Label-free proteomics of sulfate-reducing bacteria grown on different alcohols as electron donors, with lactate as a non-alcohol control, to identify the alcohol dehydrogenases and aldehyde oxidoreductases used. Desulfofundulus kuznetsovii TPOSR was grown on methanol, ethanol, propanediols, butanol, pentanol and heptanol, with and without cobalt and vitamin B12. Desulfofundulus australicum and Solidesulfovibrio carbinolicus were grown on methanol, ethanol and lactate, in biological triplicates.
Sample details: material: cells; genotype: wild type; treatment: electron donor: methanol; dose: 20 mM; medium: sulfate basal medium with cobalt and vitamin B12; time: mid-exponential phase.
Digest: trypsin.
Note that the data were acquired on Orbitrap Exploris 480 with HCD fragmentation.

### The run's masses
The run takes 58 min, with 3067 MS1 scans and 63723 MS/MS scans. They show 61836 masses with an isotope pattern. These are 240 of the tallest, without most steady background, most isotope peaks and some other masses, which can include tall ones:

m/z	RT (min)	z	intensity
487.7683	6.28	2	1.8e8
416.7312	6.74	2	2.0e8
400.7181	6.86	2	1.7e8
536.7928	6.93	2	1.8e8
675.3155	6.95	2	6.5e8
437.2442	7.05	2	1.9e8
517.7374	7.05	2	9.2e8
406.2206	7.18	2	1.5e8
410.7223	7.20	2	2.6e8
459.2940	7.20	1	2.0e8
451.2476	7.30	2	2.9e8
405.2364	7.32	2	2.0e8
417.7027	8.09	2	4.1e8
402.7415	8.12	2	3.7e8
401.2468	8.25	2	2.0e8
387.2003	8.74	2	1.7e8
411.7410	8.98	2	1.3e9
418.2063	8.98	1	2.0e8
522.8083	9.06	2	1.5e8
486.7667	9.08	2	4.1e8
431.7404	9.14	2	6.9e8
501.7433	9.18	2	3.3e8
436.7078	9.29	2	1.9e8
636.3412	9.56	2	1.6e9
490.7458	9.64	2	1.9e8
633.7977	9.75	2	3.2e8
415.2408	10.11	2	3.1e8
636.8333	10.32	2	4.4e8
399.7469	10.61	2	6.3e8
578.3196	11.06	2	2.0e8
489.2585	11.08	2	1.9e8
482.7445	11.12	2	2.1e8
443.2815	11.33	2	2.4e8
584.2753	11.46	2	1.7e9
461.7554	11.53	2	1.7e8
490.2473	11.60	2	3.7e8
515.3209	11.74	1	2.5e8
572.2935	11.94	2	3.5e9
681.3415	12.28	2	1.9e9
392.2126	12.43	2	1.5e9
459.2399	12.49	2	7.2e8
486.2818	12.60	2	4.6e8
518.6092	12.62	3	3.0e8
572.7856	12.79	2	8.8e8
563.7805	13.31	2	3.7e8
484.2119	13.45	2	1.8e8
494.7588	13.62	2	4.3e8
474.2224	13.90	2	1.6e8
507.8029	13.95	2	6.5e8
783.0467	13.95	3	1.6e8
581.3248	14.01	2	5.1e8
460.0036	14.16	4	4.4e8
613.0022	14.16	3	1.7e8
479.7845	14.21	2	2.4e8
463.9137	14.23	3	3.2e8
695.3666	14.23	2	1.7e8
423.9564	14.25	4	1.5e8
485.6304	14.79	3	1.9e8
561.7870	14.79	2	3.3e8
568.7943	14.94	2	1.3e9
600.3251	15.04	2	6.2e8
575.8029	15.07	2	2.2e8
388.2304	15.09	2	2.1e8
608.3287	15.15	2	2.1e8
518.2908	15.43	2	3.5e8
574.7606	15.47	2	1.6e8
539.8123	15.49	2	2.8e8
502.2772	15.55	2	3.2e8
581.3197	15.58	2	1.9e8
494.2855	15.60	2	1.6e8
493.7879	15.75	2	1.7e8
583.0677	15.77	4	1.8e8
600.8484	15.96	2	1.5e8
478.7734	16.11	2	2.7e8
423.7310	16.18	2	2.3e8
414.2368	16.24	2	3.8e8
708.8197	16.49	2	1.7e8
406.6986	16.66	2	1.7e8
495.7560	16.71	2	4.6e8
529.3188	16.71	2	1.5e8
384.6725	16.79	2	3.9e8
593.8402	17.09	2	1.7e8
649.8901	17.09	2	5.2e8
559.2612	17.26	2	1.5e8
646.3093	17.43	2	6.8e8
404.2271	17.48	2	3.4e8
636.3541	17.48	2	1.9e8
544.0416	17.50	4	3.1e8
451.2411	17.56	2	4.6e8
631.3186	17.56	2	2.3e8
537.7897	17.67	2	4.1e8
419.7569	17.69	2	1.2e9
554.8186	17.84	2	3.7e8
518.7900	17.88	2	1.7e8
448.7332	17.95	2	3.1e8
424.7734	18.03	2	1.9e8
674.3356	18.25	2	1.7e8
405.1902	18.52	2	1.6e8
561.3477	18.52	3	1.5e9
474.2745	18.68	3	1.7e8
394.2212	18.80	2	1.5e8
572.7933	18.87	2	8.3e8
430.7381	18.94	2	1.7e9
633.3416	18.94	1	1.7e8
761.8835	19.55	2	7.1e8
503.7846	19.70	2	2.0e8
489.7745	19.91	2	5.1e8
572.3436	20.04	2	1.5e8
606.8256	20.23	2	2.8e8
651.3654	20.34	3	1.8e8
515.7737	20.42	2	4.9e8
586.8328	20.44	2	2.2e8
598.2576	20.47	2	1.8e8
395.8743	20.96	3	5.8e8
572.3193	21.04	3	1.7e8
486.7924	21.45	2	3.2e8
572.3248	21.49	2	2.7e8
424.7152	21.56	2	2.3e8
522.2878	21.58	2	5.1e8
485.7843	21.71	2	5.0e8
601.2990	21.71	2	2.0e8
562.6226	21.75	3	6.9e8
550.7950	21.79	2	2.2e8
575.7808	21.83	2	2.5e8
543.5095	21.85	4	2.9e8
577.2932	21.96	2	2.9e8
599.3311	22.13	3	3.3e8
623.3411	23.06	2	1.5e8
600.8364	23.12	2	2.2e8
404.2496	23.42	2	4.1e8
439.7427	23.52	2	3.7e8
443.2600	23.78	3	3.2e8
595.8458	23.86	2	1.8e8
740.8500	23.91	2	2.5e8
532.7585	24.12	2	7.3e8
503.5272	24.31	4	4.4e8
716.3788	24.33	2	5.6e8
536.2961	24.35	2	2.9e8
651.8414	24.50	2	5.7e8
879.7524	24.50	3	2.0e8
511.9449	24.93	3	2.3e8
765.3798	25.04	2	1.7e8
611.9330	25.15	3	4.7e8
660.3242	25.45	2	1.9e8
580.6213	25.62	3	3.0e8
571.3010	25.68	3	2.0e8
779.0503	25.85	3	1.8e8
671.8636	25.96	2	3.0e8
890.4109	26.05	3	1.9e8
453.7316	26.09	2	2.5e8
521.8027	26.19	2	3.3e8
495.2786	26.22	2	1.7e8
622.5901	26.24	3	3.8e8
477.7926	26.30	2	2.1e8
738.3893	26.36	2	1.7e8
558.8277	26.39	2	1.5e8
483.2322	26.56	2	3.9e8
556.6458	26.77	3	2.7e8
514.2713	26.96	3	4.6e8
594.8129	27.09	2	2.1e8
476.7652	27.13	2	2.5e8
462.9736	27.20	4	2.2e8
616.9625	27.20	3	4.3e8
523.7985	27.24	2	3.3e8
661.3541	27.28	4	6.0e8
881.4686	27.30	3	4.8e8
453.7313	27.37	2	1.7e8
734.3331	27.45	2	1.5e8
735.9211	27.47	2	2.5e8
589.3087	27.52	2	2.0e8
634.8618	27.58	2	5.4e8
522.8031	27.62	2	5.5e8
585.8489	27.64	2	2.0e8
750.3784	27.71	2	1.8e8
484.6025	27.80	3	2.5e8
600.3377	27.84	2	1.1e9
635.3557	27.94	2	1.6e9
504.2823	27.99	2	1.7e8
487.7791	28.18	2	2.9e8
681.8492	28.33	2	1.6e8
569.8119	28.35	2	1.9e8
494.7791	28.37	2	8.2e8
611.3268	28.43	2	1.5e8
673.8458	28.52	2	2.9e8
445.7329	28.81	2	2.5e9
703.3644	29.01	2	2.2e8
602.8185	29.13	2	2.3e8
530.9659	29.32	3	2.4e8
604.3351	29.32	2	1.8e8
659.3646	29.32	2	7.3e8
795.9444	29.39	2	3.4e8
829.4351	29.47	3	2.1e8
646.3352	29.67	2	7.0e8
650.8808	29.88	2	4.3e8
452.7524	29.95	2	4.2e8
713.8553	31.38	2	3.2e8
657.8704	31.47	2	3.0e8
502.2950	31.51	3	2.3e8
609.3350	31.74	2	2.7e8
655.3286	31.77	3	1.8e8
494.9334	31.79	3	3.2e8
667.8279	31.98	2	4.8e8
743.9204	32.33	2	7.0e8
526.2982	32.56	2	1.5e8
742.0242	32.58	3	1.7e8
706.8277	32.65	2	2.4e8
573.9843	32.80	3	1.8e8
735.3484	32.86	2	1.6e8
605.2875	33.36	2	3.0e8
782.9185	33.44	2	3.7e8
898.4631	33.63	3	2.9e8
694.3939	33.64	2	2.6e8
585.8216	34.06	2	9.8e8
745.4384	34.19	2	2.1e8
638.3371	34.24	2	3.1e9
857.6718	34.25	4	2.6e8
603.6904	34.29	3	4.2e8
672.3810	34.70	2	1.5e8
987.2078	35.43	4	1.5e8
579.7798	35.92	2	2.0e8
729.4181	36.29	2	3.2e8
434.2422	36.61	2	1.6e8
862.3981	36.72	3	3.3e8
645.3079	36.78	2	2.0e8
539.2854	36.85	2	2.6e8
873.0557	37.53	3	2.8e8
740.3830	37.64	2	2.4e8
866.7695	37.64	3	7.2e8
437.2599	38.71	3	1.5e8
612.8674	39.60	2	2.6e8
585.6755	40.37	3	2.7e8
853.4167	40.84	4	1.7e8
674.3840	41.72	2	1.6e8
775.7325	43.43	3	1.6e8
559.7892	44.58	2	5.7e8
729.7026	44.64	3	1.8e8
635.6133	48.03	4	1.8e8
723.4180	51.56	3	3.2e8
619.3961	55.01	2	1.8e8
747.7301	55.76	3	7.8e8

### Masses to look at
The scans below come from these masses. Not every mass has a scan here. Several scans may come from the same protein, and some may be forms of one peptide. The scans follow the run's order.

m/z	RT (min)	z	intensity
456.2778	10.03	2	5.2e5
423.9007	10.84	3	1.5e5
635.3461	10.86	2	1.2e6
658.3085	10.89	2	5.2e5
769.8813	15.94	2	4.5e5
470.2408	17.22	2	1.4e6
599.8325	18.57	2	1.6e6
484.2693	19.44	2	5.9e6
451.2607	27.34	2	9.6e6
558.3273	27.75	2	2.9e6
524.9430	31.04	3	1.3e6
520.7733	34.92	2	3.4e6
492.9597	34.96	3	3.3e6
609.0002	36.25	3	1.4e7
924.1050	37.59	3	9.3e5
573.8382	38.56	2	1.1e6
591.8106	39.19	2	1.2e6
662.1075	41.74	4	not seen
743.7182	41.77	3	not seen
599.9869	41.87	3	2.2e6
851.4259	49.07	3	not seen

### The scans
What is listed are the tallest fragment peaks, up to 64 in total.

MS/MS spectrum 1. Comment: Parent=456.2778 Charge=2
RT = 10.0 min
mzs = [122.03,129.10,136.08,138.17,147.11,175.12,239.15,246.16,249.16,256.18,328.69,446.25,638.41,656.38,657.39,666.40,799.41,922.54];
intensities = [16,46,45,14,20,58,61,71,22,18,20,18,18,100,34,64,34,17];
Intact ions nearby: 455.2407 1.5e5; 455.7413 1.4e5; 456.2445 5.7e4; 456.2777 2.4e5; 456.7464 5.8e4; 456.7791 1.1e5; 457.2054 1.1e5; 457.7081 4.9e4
Assigned peaks:
175.12: y1
239.15: b2-NH3
246.16: y2
256.18: b2
328.69: y6++
446.25: y4
656.38: y6
666.40: b6
Peptide call: VRPLAEAR 60%; alternatively something else 40%
From: [Fe-S]-binding protein (C3Y92_16580, A0A4P6HRC8, Solidesulfovibrio carbinolicus), if the peptide is right

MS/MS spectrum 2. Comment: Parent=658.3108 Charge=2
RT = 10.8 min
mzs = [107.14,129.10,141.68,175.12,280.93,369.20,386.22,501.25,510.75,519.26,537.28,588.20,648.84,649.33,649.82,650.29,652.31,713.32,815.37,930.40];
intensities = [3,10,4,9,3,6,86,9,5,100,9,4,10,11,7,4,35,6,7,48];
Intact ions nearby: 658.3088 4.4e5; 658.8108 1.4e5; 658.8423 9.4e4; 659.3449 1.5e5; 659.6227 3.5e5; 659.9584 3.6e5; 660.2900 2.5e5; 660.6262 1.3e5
Assigned peaks:
175.12: y1
386.22: y3
510.75: y9-NH3++
519.26: y9++
537.28: internal PARPD
652.31: internal PARPDD
713.32: y6
815.37: b7
930.40: b8
Peptide call: YDPARPDDPNR 99%
From: Transketolase (C3Y92_20405, A0A4P6HRY5, Solidesulfovibrio carbinolicus)

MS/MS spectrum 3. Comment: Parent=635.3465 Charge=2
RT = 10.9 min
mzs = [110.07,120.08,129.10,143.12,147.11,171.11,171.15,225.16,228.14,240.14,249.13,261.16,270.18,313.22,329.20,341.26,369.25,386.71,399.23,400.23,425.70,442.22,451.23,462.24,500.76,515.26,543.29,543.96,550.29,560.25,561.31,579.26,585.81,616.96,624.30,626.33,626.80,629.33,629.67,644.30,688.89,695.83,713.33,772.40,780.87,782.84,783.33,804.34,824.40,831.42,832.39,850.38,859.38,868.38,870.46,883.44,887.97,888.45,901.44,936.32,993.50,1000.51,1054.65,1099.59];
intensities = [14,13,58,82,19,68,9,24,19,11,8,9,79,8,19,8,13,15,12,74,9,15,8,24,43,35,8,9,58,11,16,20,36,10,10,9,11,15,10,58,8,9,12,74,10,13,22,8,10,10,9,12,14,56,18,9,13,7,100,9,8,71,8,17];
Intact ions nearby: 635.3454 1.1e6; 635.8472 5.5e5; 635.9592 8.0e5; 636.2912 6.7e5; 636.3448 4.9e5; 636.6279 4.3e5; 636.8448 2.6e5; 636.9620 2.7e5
Assigned peaks:
143.12: a2
171.11: b2
270.18: b3
329.20: y3
369.25: b4
386.71: y7++
400.23: y4
442.22: y8-H2O++
451.23: y8++
500.76: y9++
515.26: y5
550.29: y10++
585.81: y11++
626.33: p-H2O++
644.30: y6
772.40: y7
870.46: b8
883.44: y8-H2O
901.44: y8
1000.51: y9
1099.59: y10
Peptide call: VAVVEKEDAPGR 99%
From: L-2-hydroxyglutarate oxidase (C3Y92_00675, A0A4P6HFA4, Solidesulfovibrio carbinolicus)

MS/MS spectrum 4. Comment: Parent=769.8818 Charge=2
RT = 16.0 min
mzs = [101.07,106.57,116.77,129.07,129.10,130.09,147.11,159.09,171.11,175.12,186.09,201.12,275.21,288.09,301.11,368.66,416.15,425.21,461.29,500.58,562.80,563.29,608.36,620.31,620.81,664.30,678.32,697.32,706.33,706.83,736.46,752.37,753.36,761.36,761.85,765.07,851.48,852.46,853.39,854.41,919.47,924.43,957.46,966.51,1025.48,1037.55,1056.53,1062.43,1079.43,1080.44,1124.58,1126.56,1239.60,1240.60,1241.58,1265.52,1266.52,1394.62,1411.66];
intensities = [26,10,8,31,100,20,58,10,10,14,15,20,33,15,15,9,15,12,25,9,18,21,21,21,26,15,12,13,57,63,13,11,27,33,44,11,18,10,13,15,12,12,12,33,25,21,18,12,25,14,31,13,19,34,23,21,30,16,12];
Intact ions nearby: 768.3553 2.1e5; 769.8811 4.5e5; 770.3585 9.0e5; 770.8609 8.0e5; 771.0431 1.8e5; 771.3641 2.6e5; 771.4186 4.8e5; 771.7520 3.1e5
Assigned peaks: nothing assigned
Peptide call: unassigned

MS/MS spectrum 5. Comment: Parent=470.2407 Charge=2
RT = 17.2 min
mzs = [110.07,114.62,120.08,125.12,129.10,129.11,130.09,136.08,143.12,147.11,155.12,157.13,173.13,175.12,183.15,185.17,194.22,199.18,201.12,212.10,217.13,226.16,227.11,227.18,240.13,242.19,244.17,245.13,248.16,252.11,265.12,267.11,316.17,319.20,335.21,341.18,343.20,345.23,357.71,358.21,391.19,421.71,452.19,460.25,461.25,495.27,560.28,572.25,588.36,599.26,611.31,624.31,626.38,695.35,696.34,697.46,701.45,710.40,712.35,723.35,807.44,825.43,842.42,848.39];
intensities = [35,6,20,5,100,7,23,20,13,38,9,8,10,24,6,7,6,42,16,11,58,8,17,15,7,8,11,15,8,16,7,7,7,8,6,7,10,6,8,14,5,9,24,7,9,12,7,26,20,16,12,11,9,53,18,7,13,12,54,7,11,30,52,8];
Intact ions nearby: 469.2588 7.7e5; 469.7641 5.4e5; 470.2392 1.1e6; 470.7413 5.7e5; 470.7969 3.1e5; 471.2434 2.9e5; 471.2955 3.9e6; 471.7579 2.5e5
Assigned peaks:
110.07: Imm-H
120.08: Imm-F
129.10: y1-H2O
130.09: y1-NH3
147.11: y1
217.13: a2
226.16: y2-H2O
244.17: y2
245.13: b2
316.17: b3
341.18: y3-NH3
358.21: y3
421.71: y7++
452.19: internal AEHN
495.27: y4
624.31: y5
695.35: y6
842.42: y7
Peptide call: PFAEHNPK 99%
From: Transketolase (C3Y92_20405, A0A4P6HRY5, Solidesulfovibrio carbinolicus)

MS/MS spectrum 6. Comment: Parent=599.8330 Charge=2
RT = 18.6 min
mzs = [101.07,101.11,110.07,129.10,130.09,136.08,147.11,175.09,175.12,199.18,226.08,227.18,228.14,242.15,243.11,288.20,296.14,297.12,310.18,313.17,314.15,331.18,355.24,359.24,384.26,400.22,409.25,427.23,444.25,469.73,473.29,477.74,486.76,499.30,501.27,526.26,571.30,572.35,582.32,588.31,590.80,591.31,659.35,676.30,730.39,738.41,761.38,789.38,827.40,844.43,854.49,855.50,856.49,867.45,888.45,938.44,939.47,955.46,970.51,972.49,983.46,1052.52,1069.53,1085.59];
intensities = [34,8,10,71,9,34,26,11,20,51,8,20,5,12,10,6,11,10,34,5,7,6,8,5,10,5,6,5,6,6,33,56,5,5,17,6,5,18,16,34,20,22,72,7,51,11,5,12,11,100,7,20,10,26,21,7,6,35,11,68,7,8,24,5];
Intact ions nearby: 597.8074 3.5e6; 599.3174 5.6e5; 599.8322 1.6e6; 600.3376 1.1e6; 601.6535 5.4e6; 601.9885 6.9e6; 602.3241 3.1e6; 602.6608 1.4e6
Assigned peaks:
101.07: Imm-Q
175.12: y1
199.18: a2
227.18: b2
242.15: internal LQ
243.11: internal QN
288.20: y2
314.15: internal QNA
355.24: b3
359.24: y3
427.23: internal LQNA
473.29: y4
477.74: y9-H2O++
486.76: y9++
588.31: y5
659.35: y6
730.39: y7
827.40: y8-NH3
844.43: y8
955.46: y9-NH3
972.49: y9
1085.59: y10
Peptide call: LLQNAADNAIR 99%
From: L-2-hydroxyglutarate oxidase (C3Y92_00675, A0A4P6HFA4, Solidesulfovibrio carbinolicus)

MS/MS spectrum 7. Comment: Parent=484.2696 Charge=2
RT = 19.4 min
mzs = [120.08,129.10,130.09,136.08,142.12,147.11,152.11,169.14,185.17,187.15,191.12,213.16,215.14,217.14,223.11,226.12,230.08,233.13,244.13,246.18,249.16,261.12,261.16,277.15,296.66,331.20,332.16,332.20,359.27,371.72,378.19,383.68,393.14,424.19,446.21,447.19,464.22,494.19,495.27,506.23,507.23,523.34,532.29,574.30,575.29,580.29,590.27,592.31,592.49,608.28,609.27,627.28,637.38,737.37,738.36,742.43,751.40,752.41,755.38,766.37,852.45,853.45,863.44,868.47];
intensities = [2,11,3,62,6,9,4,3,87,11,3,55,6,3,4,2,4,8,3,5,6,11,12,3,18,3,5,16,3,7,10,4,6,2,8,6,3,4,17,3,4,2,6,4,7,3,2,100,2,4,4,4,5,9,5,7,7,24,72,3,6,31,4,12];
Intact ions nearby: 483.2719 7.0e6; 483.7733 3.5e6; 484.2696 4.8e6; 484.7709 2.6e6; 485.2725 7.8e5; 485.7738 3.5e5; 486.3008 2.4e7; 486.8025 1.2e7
Assigned peaks:
129.10: y1-H2O
130.09: y1-NH3
136.08: Imm-Y
147.11: y1
185.17: a2
213.16: b2
233.13: internal YP-CO
244.13: y2-NH3
249.16: internal LY-CO
261.12: internal YP
261.16: y2
277.15: internal LY
296.66: y5++
378.19: y6++
424.19: internal YPY
446.21: internal PYAN
575.29: y5-NH3
592.31: y5
738.36: y6-NH3
755.38: y6
868.47: y7
Peptide call: VLYPYANK 99%
From: 1-(5-phosphoribosyl)-5-[(5-phosphoribosylamino)methylideneamino] imidazole-4-carboxamide isomerase (hisA, A0A4P6HKC4, Solidesulfovibrio carbinolicus)

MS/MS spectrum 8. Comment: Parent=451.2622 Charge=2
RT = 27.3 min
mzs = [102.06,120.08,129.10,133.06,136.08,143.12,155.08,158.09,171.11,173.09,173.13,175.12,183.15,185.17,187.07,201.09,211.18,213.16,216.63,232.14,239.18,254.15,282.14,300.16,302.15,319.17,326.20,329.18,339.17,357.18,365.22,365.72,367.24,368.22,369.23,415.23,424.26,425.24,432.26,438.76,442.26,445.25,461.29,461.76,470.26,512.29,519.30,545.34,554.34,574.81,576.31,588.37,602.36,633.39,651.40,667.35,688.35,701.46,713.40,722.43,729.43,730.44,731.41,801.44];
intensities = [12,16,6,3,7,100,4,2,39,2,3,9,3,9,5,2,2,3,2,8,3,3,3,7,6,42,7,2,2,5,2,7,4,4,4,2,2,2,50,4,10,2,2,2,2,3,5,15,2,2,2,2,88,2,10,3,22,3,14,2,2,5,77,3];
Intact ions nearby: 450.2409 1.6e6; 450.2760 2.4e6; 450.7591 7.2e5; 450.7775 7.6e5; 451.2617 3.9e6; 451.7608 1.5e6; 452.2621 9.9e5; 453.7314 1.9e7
Assigned peaks:
102.06: Imm-E
143.12: a2
158.09: y1-NH3
171.11: b2
175.12: y1
187.07: internal EG
216.63: y4++
232.14: y2
282.14: b3-H2O
300.16: b3
302.15: y3-NH3
319.17: y3
329.18: a4
339.17: b4-H2O
357.18: b4
415.23: y4-NH3
432.26: y4
470.26: b5
545.34: y5
602.36: y6
713.40: y7-H2O
731.41: y7
Peptide call: GLEGLISGR 99%
From: 1-(5-phosphoribosyl)-5-[(5-phosphoribosylamino)methylideneamino] imidazole-4-carboxamide isomerase (hisA, A0A4P6HKC4, Solidesulfovibrio carbinolicus)

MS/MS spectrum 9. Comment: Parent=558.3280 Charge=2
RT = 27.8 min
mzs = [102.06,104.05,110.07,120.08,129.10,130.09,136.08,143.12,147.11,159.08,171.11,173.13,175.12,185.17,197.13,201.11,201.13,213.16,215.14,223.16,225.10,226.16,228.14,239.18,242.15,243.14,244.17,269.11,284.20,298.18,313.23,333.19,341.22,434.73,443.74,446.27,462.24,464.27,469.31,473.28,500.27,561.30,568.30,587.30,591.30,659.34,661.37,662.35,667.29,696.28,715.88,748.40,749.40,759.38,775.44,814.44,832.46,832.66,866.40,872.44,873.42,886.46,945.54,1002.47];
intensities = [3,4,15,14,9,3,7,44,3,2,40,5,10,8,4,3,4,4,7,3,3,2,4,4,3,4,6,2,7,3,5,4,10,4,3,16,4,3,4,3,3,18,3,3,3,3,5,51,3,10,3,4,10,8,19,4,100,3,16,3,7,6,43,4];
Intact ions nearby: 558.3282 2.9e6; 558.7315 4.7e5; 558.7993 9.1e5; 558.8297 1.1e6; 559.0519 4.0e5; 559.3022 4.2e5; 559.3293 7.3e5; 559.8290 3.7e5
Assigned peaks:
143.12: a2
159.08: internal SA
171.11: b2
173.13: internal IS-CO
175.12: y1
185.17: internal VI-CO
197.13: internal LT-H2O
201.13: internal IS
213.16: internal VI
215.14: internal LT
284.20: b3
313.23: a4
333.19: y3
341.22: b4
446.27: y4
464.27: y9-H2O++
473.28: y9++
561.30: y5
662.35: y6
775.44: y7
814.44: y8-H2O
832.46: y8
945.54: y9
Peptide call: AVIGLTDISAR 99%
From: Uncharacterized conserved protein, DUF169 family (SAMN02745218_02123, A0A1M5B812, Desulfofundulus australicus)

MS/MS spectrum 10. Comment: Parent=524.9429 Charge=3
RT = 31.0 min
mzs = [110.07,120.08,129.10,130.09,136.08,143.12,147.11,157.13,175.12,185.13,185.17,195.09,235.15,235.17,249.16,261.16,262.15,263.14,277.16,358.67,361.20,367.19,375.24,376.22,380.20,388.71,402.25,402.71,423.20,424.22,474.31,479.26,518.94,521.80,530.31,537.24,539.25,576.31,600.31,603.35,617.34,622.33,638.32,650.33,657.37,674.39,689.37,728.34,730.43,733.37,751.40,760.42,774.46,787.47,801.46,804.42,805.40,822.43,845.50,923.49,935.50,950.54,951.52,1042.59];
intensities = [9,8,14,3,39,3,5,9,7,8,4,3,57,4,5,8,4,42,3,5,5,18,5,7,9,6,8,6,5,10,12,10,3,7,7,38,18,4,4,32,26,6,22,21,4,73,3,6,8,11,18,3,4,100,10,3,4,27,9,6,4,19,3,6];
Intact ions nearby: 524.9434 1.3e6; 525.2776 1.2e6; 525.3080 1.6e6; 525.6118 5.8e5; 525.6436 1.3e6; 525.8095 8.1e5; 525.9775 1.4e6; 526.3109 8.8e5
Assigned peaks:
110.07: Imm-H
129.10: y1-H2O
130.09: y1-NH3
136.08: Imm-Y
147.11: y1
195.09: b2
261.16: y2
367.19: b7-H2O++
402.71: b8-H2O++
423.20: b4
424.22: y3
518.94: p-H2O+++
537.24: b5
539.25: y4
622.33: a6
638.32: y5
650.33: b6
733.37: b7-H2O
751.40: y6
805.40: b8-NH3
822.43: y7
923.49: y8
935.50: b9
Peptide call: HGLDNLTALVDYNK 99%
From: Transketolase (C3Y92_20405, A0A4P6HRY5, Solidesulfovibrio carbinolicus)
Probable co-eluting peptide: ELHVPVVALSQLNR, charge 3, m/z 525.64; its peaks: y1 175.12, b3 380.20, y3 402.25, b4 479.26, y4 530.31, b5 576.31, y5 617.34, y6 730.43, b7 774.46, y7 801.46, b8 845.50

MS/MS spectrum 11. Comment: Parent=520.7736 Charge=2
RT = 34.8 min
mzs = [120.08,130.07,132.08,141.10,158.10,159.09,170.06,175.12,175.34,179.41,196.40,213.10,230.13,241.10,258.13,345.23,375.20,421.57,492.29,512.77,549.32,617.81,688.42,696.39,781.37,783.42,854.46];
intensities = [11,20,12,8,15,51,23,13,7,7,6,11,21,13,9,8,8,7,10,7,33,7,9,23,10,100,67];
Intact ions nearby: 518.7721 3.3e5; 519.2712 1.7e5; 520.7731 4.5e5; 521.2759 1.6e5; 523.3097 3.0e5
Assigned peaks:
120.08: Imm-F
159.09: Imm-W
175.12: y1
230.13: a2
258.13: b2
345.23: y3
375.20: internal GFAV
492.29: y4
549.32: y5
696.39: y6
783.42: y7
854.46: y8
Peptide call: WASFGFAVR 99%
From: Transketolase (C3Y92_20405, A0A4P6HRY5, Solidesulfovibrio carbinolicus)

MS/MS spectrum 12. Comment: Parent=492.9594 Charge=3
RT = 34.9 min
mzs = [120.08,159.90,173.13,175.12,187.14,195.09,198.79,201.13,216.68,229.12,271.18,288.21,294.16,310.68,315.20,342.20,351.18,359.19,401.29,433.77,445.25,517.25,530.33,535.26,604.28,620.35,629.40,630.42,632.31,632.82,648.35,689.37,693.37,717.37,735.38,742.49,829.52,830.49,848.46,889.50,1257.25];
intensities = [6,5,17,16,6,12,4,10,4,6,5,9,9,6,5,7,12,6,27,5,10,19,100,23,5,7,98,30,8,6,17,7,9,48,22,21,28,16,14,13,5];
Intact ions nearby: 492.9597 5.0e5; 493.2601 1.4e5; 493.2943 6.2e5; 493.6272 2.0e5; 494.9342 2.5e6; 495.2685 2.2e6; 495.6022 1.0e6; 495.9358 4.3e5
Assigned peaks:
173.13: internal SL-CO
175.12: y1
195.09: b2
201.13: internal SL
229.12: internal VE
271.18: y2-NH3
288.21: y2
294.16: b3
315.20: y5++
342.20: internal LVE
351.18: b4
359.19: b8-H2O++
401.29: y3
517.25: b6-H2O
530.33: y4
535.26: b6
629.40: y5
648.35: b7
717.37: b8-H2O
735.38: b8
742.49: y6
829.52: y7
848.46: b9
Peptide call: GHVGPSLSLVEILR 99%
From: Transketolase (C3Y92_20405, A0A4P6HRY5, Solidesulfovibrio carbinolicus)

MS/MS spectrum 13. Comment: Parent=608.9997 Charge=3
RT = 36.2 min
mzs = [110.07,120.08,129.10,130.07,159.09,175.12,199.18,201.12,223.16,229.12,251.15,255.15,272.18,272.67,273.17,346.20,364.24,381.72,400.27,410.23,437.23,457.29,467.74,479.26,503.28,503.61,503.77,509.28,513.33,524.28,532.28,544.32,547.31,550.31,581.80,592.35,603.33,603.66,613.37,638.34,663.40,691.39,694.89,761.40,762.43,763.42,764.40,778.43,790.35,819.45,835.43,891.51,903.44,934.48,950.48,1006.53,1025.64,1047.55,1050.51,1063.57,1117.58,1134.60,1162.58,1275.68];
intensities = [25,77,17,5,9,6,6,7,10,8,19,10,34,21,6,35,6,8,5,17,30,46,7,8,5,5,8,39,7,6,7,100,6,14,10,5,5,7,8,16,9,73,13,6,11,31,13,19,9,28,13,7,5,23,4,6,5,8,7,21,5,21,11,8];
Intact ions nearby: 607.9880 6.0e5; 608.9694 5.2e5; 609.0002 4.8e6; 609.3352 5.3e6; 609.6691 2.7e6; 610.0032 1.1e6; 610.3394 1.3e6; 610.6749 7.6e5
Assigned peaks:
110.07: Imm-H
120.08: Imm-F
159.09: Imm-W
175.12: y1
201.12: internal ID-CO
223.16: internal LH-CO
229.12: internal ID
251.15: internal LH
255.15: y2-NH3
272.18: y2
272.67: y5++
346.20: y6++
364.24: internal LHL
381.72: y7++
400.27: y3
410.23: y8++
437.23: b3
457.29: y4
467.74: y9++
479.26: internal HLID
503.77: b8++
509.28: y14+++
524.28: y10++
532.28: b9++
544.32: y5
550.31: b4
581.80: y11++
603.33: p-NH3+++
603.66: p-NH3+++ isotope
638.34: y12++
663.40: b5
691.39: y6
694.89: y13++
762.43: y7
763.42: y14++
778.43: b6
819.45: y8
891.51: b7
934.48: y9
1006.53: b8
1063.57: b9
1134.60: b10
1162.58: y11
1275.68: y12
Peptide call: WLHLIDLDGAFSGKPR 99%
From: 1-(5-phosphoribosyl)-5-[(5-phosphoribosylamino)methylideneamino] imidazole-4-carboxamide isomerase (hisA, A0A4P6HKC4, Solidesulfovibrio carbinolicus)

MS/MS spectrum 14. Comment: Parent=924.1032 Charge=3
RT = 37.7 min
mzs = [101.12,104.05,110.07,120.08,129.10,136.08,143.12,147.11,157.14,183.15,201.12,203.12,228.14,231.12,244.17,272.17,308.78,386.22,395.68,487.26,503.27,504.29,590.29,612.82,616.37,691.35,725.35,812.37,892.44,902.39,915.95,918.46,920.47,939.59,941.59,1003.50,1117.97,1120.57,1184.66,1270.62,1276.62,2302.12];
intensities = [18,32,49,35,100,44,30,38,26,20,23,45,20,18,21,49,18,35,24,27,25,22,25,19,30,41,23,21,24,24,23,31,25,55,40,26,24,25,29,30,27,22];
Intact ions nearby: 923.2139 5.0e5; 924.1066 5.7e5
Assigned peaks: nothing assigned
Peptide call: not identified

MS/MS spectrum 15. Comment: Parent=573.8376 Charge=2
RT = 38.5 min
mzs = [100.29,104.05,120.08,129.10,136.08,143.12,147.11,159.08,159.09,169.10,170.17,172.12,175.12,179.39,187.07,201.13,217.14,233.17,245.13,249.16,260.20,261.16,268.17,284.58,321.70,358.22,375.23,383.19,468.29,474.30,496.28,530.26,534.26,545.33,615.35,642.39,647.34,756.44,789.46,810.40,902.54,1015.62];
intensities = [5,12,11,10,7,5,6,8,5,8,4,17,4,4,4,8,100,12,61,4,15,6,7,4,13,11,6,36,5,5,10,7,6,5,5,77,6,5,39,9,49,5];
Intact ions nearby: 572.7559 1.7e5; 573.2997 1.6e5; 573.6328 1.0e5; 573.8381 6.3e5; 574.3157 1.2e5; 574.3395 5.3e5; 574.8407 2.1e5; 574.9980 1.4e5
Assigned peaks:
104.05: Imm-M
120.08: Imm-F
129.10: y1-H2O
147.11: y1
169.10: internal PA
217.14: a2
233.17: internal IF-CO
245.13: b2
260.20: y2
261.16: internal IF
268.17: internal PAV
321.70: y6++
358.22: b3
375.23: y3
383.19: internal PAVD
474.30: y4
496.28: internal PAVDI
545.33: y5
642.39: y6
789.46: y7
902.54: y8
1015.62: y9
Peptide call: MIIFPAVDIK 99%
From: 1-(5-phosphoribosyl)-5-[(5-phosphoribosylamino)methylideneamino] imidazole-4-carboxamide isomerase (hisA, A0A4P6HKC4, Solidesulfovibrio carbinolicus)

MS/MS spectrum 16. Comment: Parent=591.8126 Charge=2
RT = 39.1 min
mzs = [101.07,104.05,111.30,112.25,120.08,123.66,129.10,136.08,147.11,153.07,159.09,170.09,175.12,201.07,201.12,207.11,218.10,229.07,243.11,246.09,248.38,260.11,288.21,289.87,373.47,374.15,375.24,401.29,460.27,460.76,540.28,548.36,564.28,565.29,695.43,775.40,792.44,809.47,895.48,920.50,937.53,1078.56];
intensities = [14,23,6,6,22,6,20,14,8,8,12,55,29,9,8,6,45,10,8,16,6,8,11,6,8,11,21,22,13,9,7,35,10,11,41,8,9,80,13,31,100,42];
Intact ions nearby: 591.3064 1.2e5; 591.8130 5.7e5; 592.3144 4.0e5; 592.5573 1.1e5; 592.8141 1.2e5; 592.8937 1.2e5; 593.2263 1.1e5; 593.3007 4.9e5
Assigned peaks:
101.07: Imm-Q
104.05: Imm-M
120.08: Imm-F
175.12: y1
218.10: a2
229.07: b2-NH3
243.11: internal QN
246.09: b2
260.11: internal MQ
288.21: y2
374.15: b3
401.29: y3
460.76: y7-NH3++
548.36: y4
695.43: y5
792.44: y6-NH3
809.47: y6
920.50: y7-NH3
937.53: y7
Peptide call: NMQNFFLLR 99%
From: 3-deoxy-D-arabinoheptulosonate-7-phosphate synthase (SAMN02745219_02016, A0A1M6HH23, Desulfofundulus thermosubterraneus)

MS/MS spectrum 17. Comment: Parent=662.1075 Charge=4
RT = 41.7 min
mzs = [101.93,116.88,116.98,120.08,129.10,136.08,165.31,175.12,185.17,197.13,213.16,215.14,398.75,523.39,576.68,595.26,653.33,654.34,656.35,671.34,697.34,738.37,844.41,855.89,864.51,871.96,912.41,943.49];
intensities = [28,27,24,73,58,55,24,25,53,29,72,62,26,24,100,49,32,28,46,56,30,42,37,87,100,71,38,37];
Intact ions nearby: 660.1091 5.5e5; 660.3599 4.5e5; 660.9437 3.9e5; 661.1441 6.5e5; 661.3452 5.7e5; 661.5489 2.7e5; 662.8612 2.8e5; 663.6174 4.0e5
Assigned peaks: nothing assigned
Peptide call: unassigned

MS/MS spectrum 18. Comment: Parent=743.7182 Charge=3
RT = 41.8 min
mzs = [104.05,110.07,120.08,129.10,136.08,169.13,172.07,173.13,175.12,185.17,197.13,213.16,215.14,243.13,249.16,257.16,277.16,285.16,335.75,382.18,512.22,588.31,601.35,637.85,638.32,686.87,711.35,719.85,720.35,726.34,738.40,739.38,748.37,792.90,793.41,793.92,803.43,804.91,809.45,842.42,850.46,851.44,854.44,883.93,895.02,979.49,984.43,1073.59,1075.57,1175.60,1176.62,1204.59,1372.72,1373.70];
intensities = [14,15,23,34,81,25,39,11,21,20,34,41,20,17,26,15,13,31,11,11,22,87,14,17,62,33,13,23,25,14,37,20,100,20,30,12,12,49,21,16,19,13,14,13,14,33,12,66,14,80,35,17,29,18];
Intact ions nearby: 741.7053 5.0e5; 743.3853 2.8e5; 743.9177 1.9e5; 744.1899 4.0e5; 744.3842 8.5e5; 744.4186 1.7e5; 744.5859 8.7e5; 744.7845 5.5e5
Assigned peaks:
104.05: Imm-M
110.07: Imm-H
120.08: Imm-F
136.08: Imm-Y
172.07: b2
175.12: y1
257.16: a3
285.16: b3
512.22: internal PDPAM
686.87: y12++
792.90: y14++
793.41: y14++ isotope
1073.59: y9
1372.72: y12
Peptide call: GNIYPVPDPAMPFLGVHFTR at M+1 85%; alternatively something else 15%
From: L-2-hydroxyglutarate oxidase (C3Y92_00675, A0A4P6HFA4, Solidesulfovibrio carbinolicus)

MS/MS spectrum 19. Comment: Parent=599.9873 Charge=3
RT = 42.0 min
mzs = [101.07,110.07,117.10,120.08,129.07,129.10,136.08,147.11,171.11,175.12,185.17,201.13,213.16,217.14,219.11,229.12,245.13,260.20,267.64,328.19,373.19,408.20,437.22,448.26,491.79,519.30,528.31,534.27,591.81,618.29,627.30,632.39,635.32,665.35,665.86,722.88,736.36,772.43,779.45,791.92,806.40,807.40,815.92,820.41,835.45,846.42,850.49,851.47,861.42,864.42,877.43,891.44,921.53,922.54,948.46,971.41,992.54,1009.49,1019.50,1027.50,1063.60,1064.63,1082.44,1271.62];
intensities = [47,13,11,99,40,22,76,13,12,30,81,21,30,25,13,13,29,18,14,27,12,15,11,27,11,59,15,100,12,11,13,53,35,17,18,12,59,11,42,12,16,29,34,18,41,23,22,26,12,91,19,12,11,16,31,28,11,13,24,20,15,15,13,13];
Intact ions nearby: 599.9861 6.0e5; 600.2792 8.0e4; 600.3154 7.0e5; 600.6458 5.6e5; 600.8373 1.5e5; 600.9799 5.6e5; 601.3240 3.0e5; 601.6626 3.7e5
Assigned peaks:
101.07: a2
110.07: Imm-H
120.08: Imm-F
129.07: b2
129.10: y1-H2O
147.11: y1
260.20: y2
373.19: internal LAGM
448.26: y4
519.30: y5
632.39: y6
665.35: y13++
665.86: y13++ isotope
779.45: y7
791.92: y16++
806.40: b9
835.45: y17++
850.49: y8
877.43: b10
921.53: y9
948.46: b11
1019.50: b12
1063.60: y11
Peptide call: GASGPVHEAAAAFLAGMLK 99%
From: Dinitrogenase iron-molybdenum cofactor biosynthesis protein (C3Y92_01005, A0A4P6HFG0, Solidesulfovibrio carbinolicus)
Probable co-eluting peptide: VIDLSPFYGATTPFDR, charge 3, m/z 600.31; its peaks: y1 175.12, b2 213.16, b3 328.19, y3 437.22, b5 528.31, y4 534.27, y5 635.32, y6 736.36, b7 772.43, y8 864.42, y11 1271.62

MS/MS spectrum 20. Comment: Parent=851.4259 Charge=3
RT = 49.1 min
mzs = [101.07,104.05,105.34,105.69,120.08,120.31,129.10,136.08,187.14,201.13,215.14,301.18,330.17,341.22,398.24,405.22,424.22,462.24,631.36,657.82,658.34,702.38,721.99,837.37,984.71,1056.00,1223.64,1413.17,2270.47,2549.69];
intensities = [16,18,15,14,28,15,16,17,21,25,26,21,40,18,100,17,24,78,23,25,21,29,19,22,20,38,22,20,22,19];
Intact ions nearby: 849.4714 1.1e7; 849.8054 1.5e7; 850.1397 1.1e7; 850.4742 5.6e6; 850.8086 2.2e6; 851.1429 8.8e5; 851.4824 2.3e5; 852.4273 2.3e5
Assigned peaks: nothing assigned
Peptide call: none found

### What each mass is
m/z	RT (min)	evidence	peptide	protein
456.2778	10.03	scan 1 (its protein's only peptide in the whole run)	VRPLAEAR (uncertain)	[Fe-S]-binding protein (A0A4P6HRC8), if the peptide is right (rests on one peptide)
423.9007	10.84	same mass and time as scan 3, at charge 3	VAVVEKEDAPGR	L-2-hydroxyglutarate oxidase (A0A4P6HFA4)
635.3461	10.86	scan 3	VAVVEKEDAPGR	L-2-hydroxyglutarate oxidase (A0A4P6HFA4)
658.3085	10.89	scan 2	YDPARPDDPNR	Transketolase (A0A4P6HRY5)
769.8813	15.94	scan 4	unlabelled	-
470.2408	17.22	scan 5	PFAEHNPK	Transketolase (A0A4P6HRY5)
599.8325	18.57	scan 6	LLQNAADNAIR	L-2-hydroxyglutarate oxidase (A0A4P6HFA4)
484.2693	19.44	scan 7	VLYPYANK	hisA
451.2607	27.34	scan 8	GLEGLISGR	hisA
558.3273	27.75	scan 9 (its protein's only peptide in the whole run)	AVIGLTDISAR	Uncharacterized conserved protein, DUF169 family (A0A1M5B812) (rests on one peptide)
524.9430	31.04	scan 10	HGLDNLTALVDYNK	Transketolase (A0A4P6HRY5)
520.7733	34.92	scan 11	WASFGFAVR	Transketolase (A0A4P6HRY5)
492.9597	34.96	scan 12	GHVGPSLSLVEILR	Transketolase (A0A4P6HRY5)
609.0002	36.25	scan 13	WLHLIDLDGAFSGKPR	hisA
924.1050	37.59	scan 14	unlabelled	-
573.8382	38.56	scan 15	MIIFPAVDIK	hisA
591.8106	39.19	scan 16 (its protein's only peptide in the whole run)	NMQNFFLLR	3-deoxy-D-arabinoheptulosonate-7-phosphate synthase (A0A1M6HH23) (rests on one peptide)
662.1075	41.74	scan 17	unlabelled	-
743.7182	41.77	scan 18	GNIYPVPDPAMPFLGVHFTR at M+1	L-2-hydroxyglutarate oxidase (A0A4P6HFA4)
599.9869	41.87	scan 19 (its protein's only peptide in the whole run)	GASGPVHEAAAAFLAGMLK	Dinitrogenase iron-molybdenum cofactor biosynthesis protein (A0A4P6HFG0) (rests on one peptide)
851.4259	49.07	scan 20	unlabelled	-

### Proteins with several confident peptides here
- Scans 2, 5, 10, 11 and 12: 5 peptides of Transketolase (C3Y92_20405, A0A4P6HRY5, Solidesulfovibrio carbinolicus). These scans cover residues 105-118, 127-137, 241-254, 274-282 and 320-327 of its 351 residues.
- Scans 3, 6 and 18: 3 peptides of L-2-hydroxyglutarate oxidase (C3Y92_00675, A0A4P6HFA4, Solidesulfovibrio carbinolicus). These scans cover residues 31-42, 107-117 and 239-258 of its 400 residues.
- Scans 7, 8, 13 and 15: 4 peptides of 1-(5-phosphoribosyl)-5-[(5-phosphoribosylamino)methylideneamino] imidazole-4-carboxamide isomerase (hisA, A0A4P6HKC4, Solidesulfovibrio carbinolicus). These scans cover residues 1-10, 46-61 and 207-223 of its 247 residues.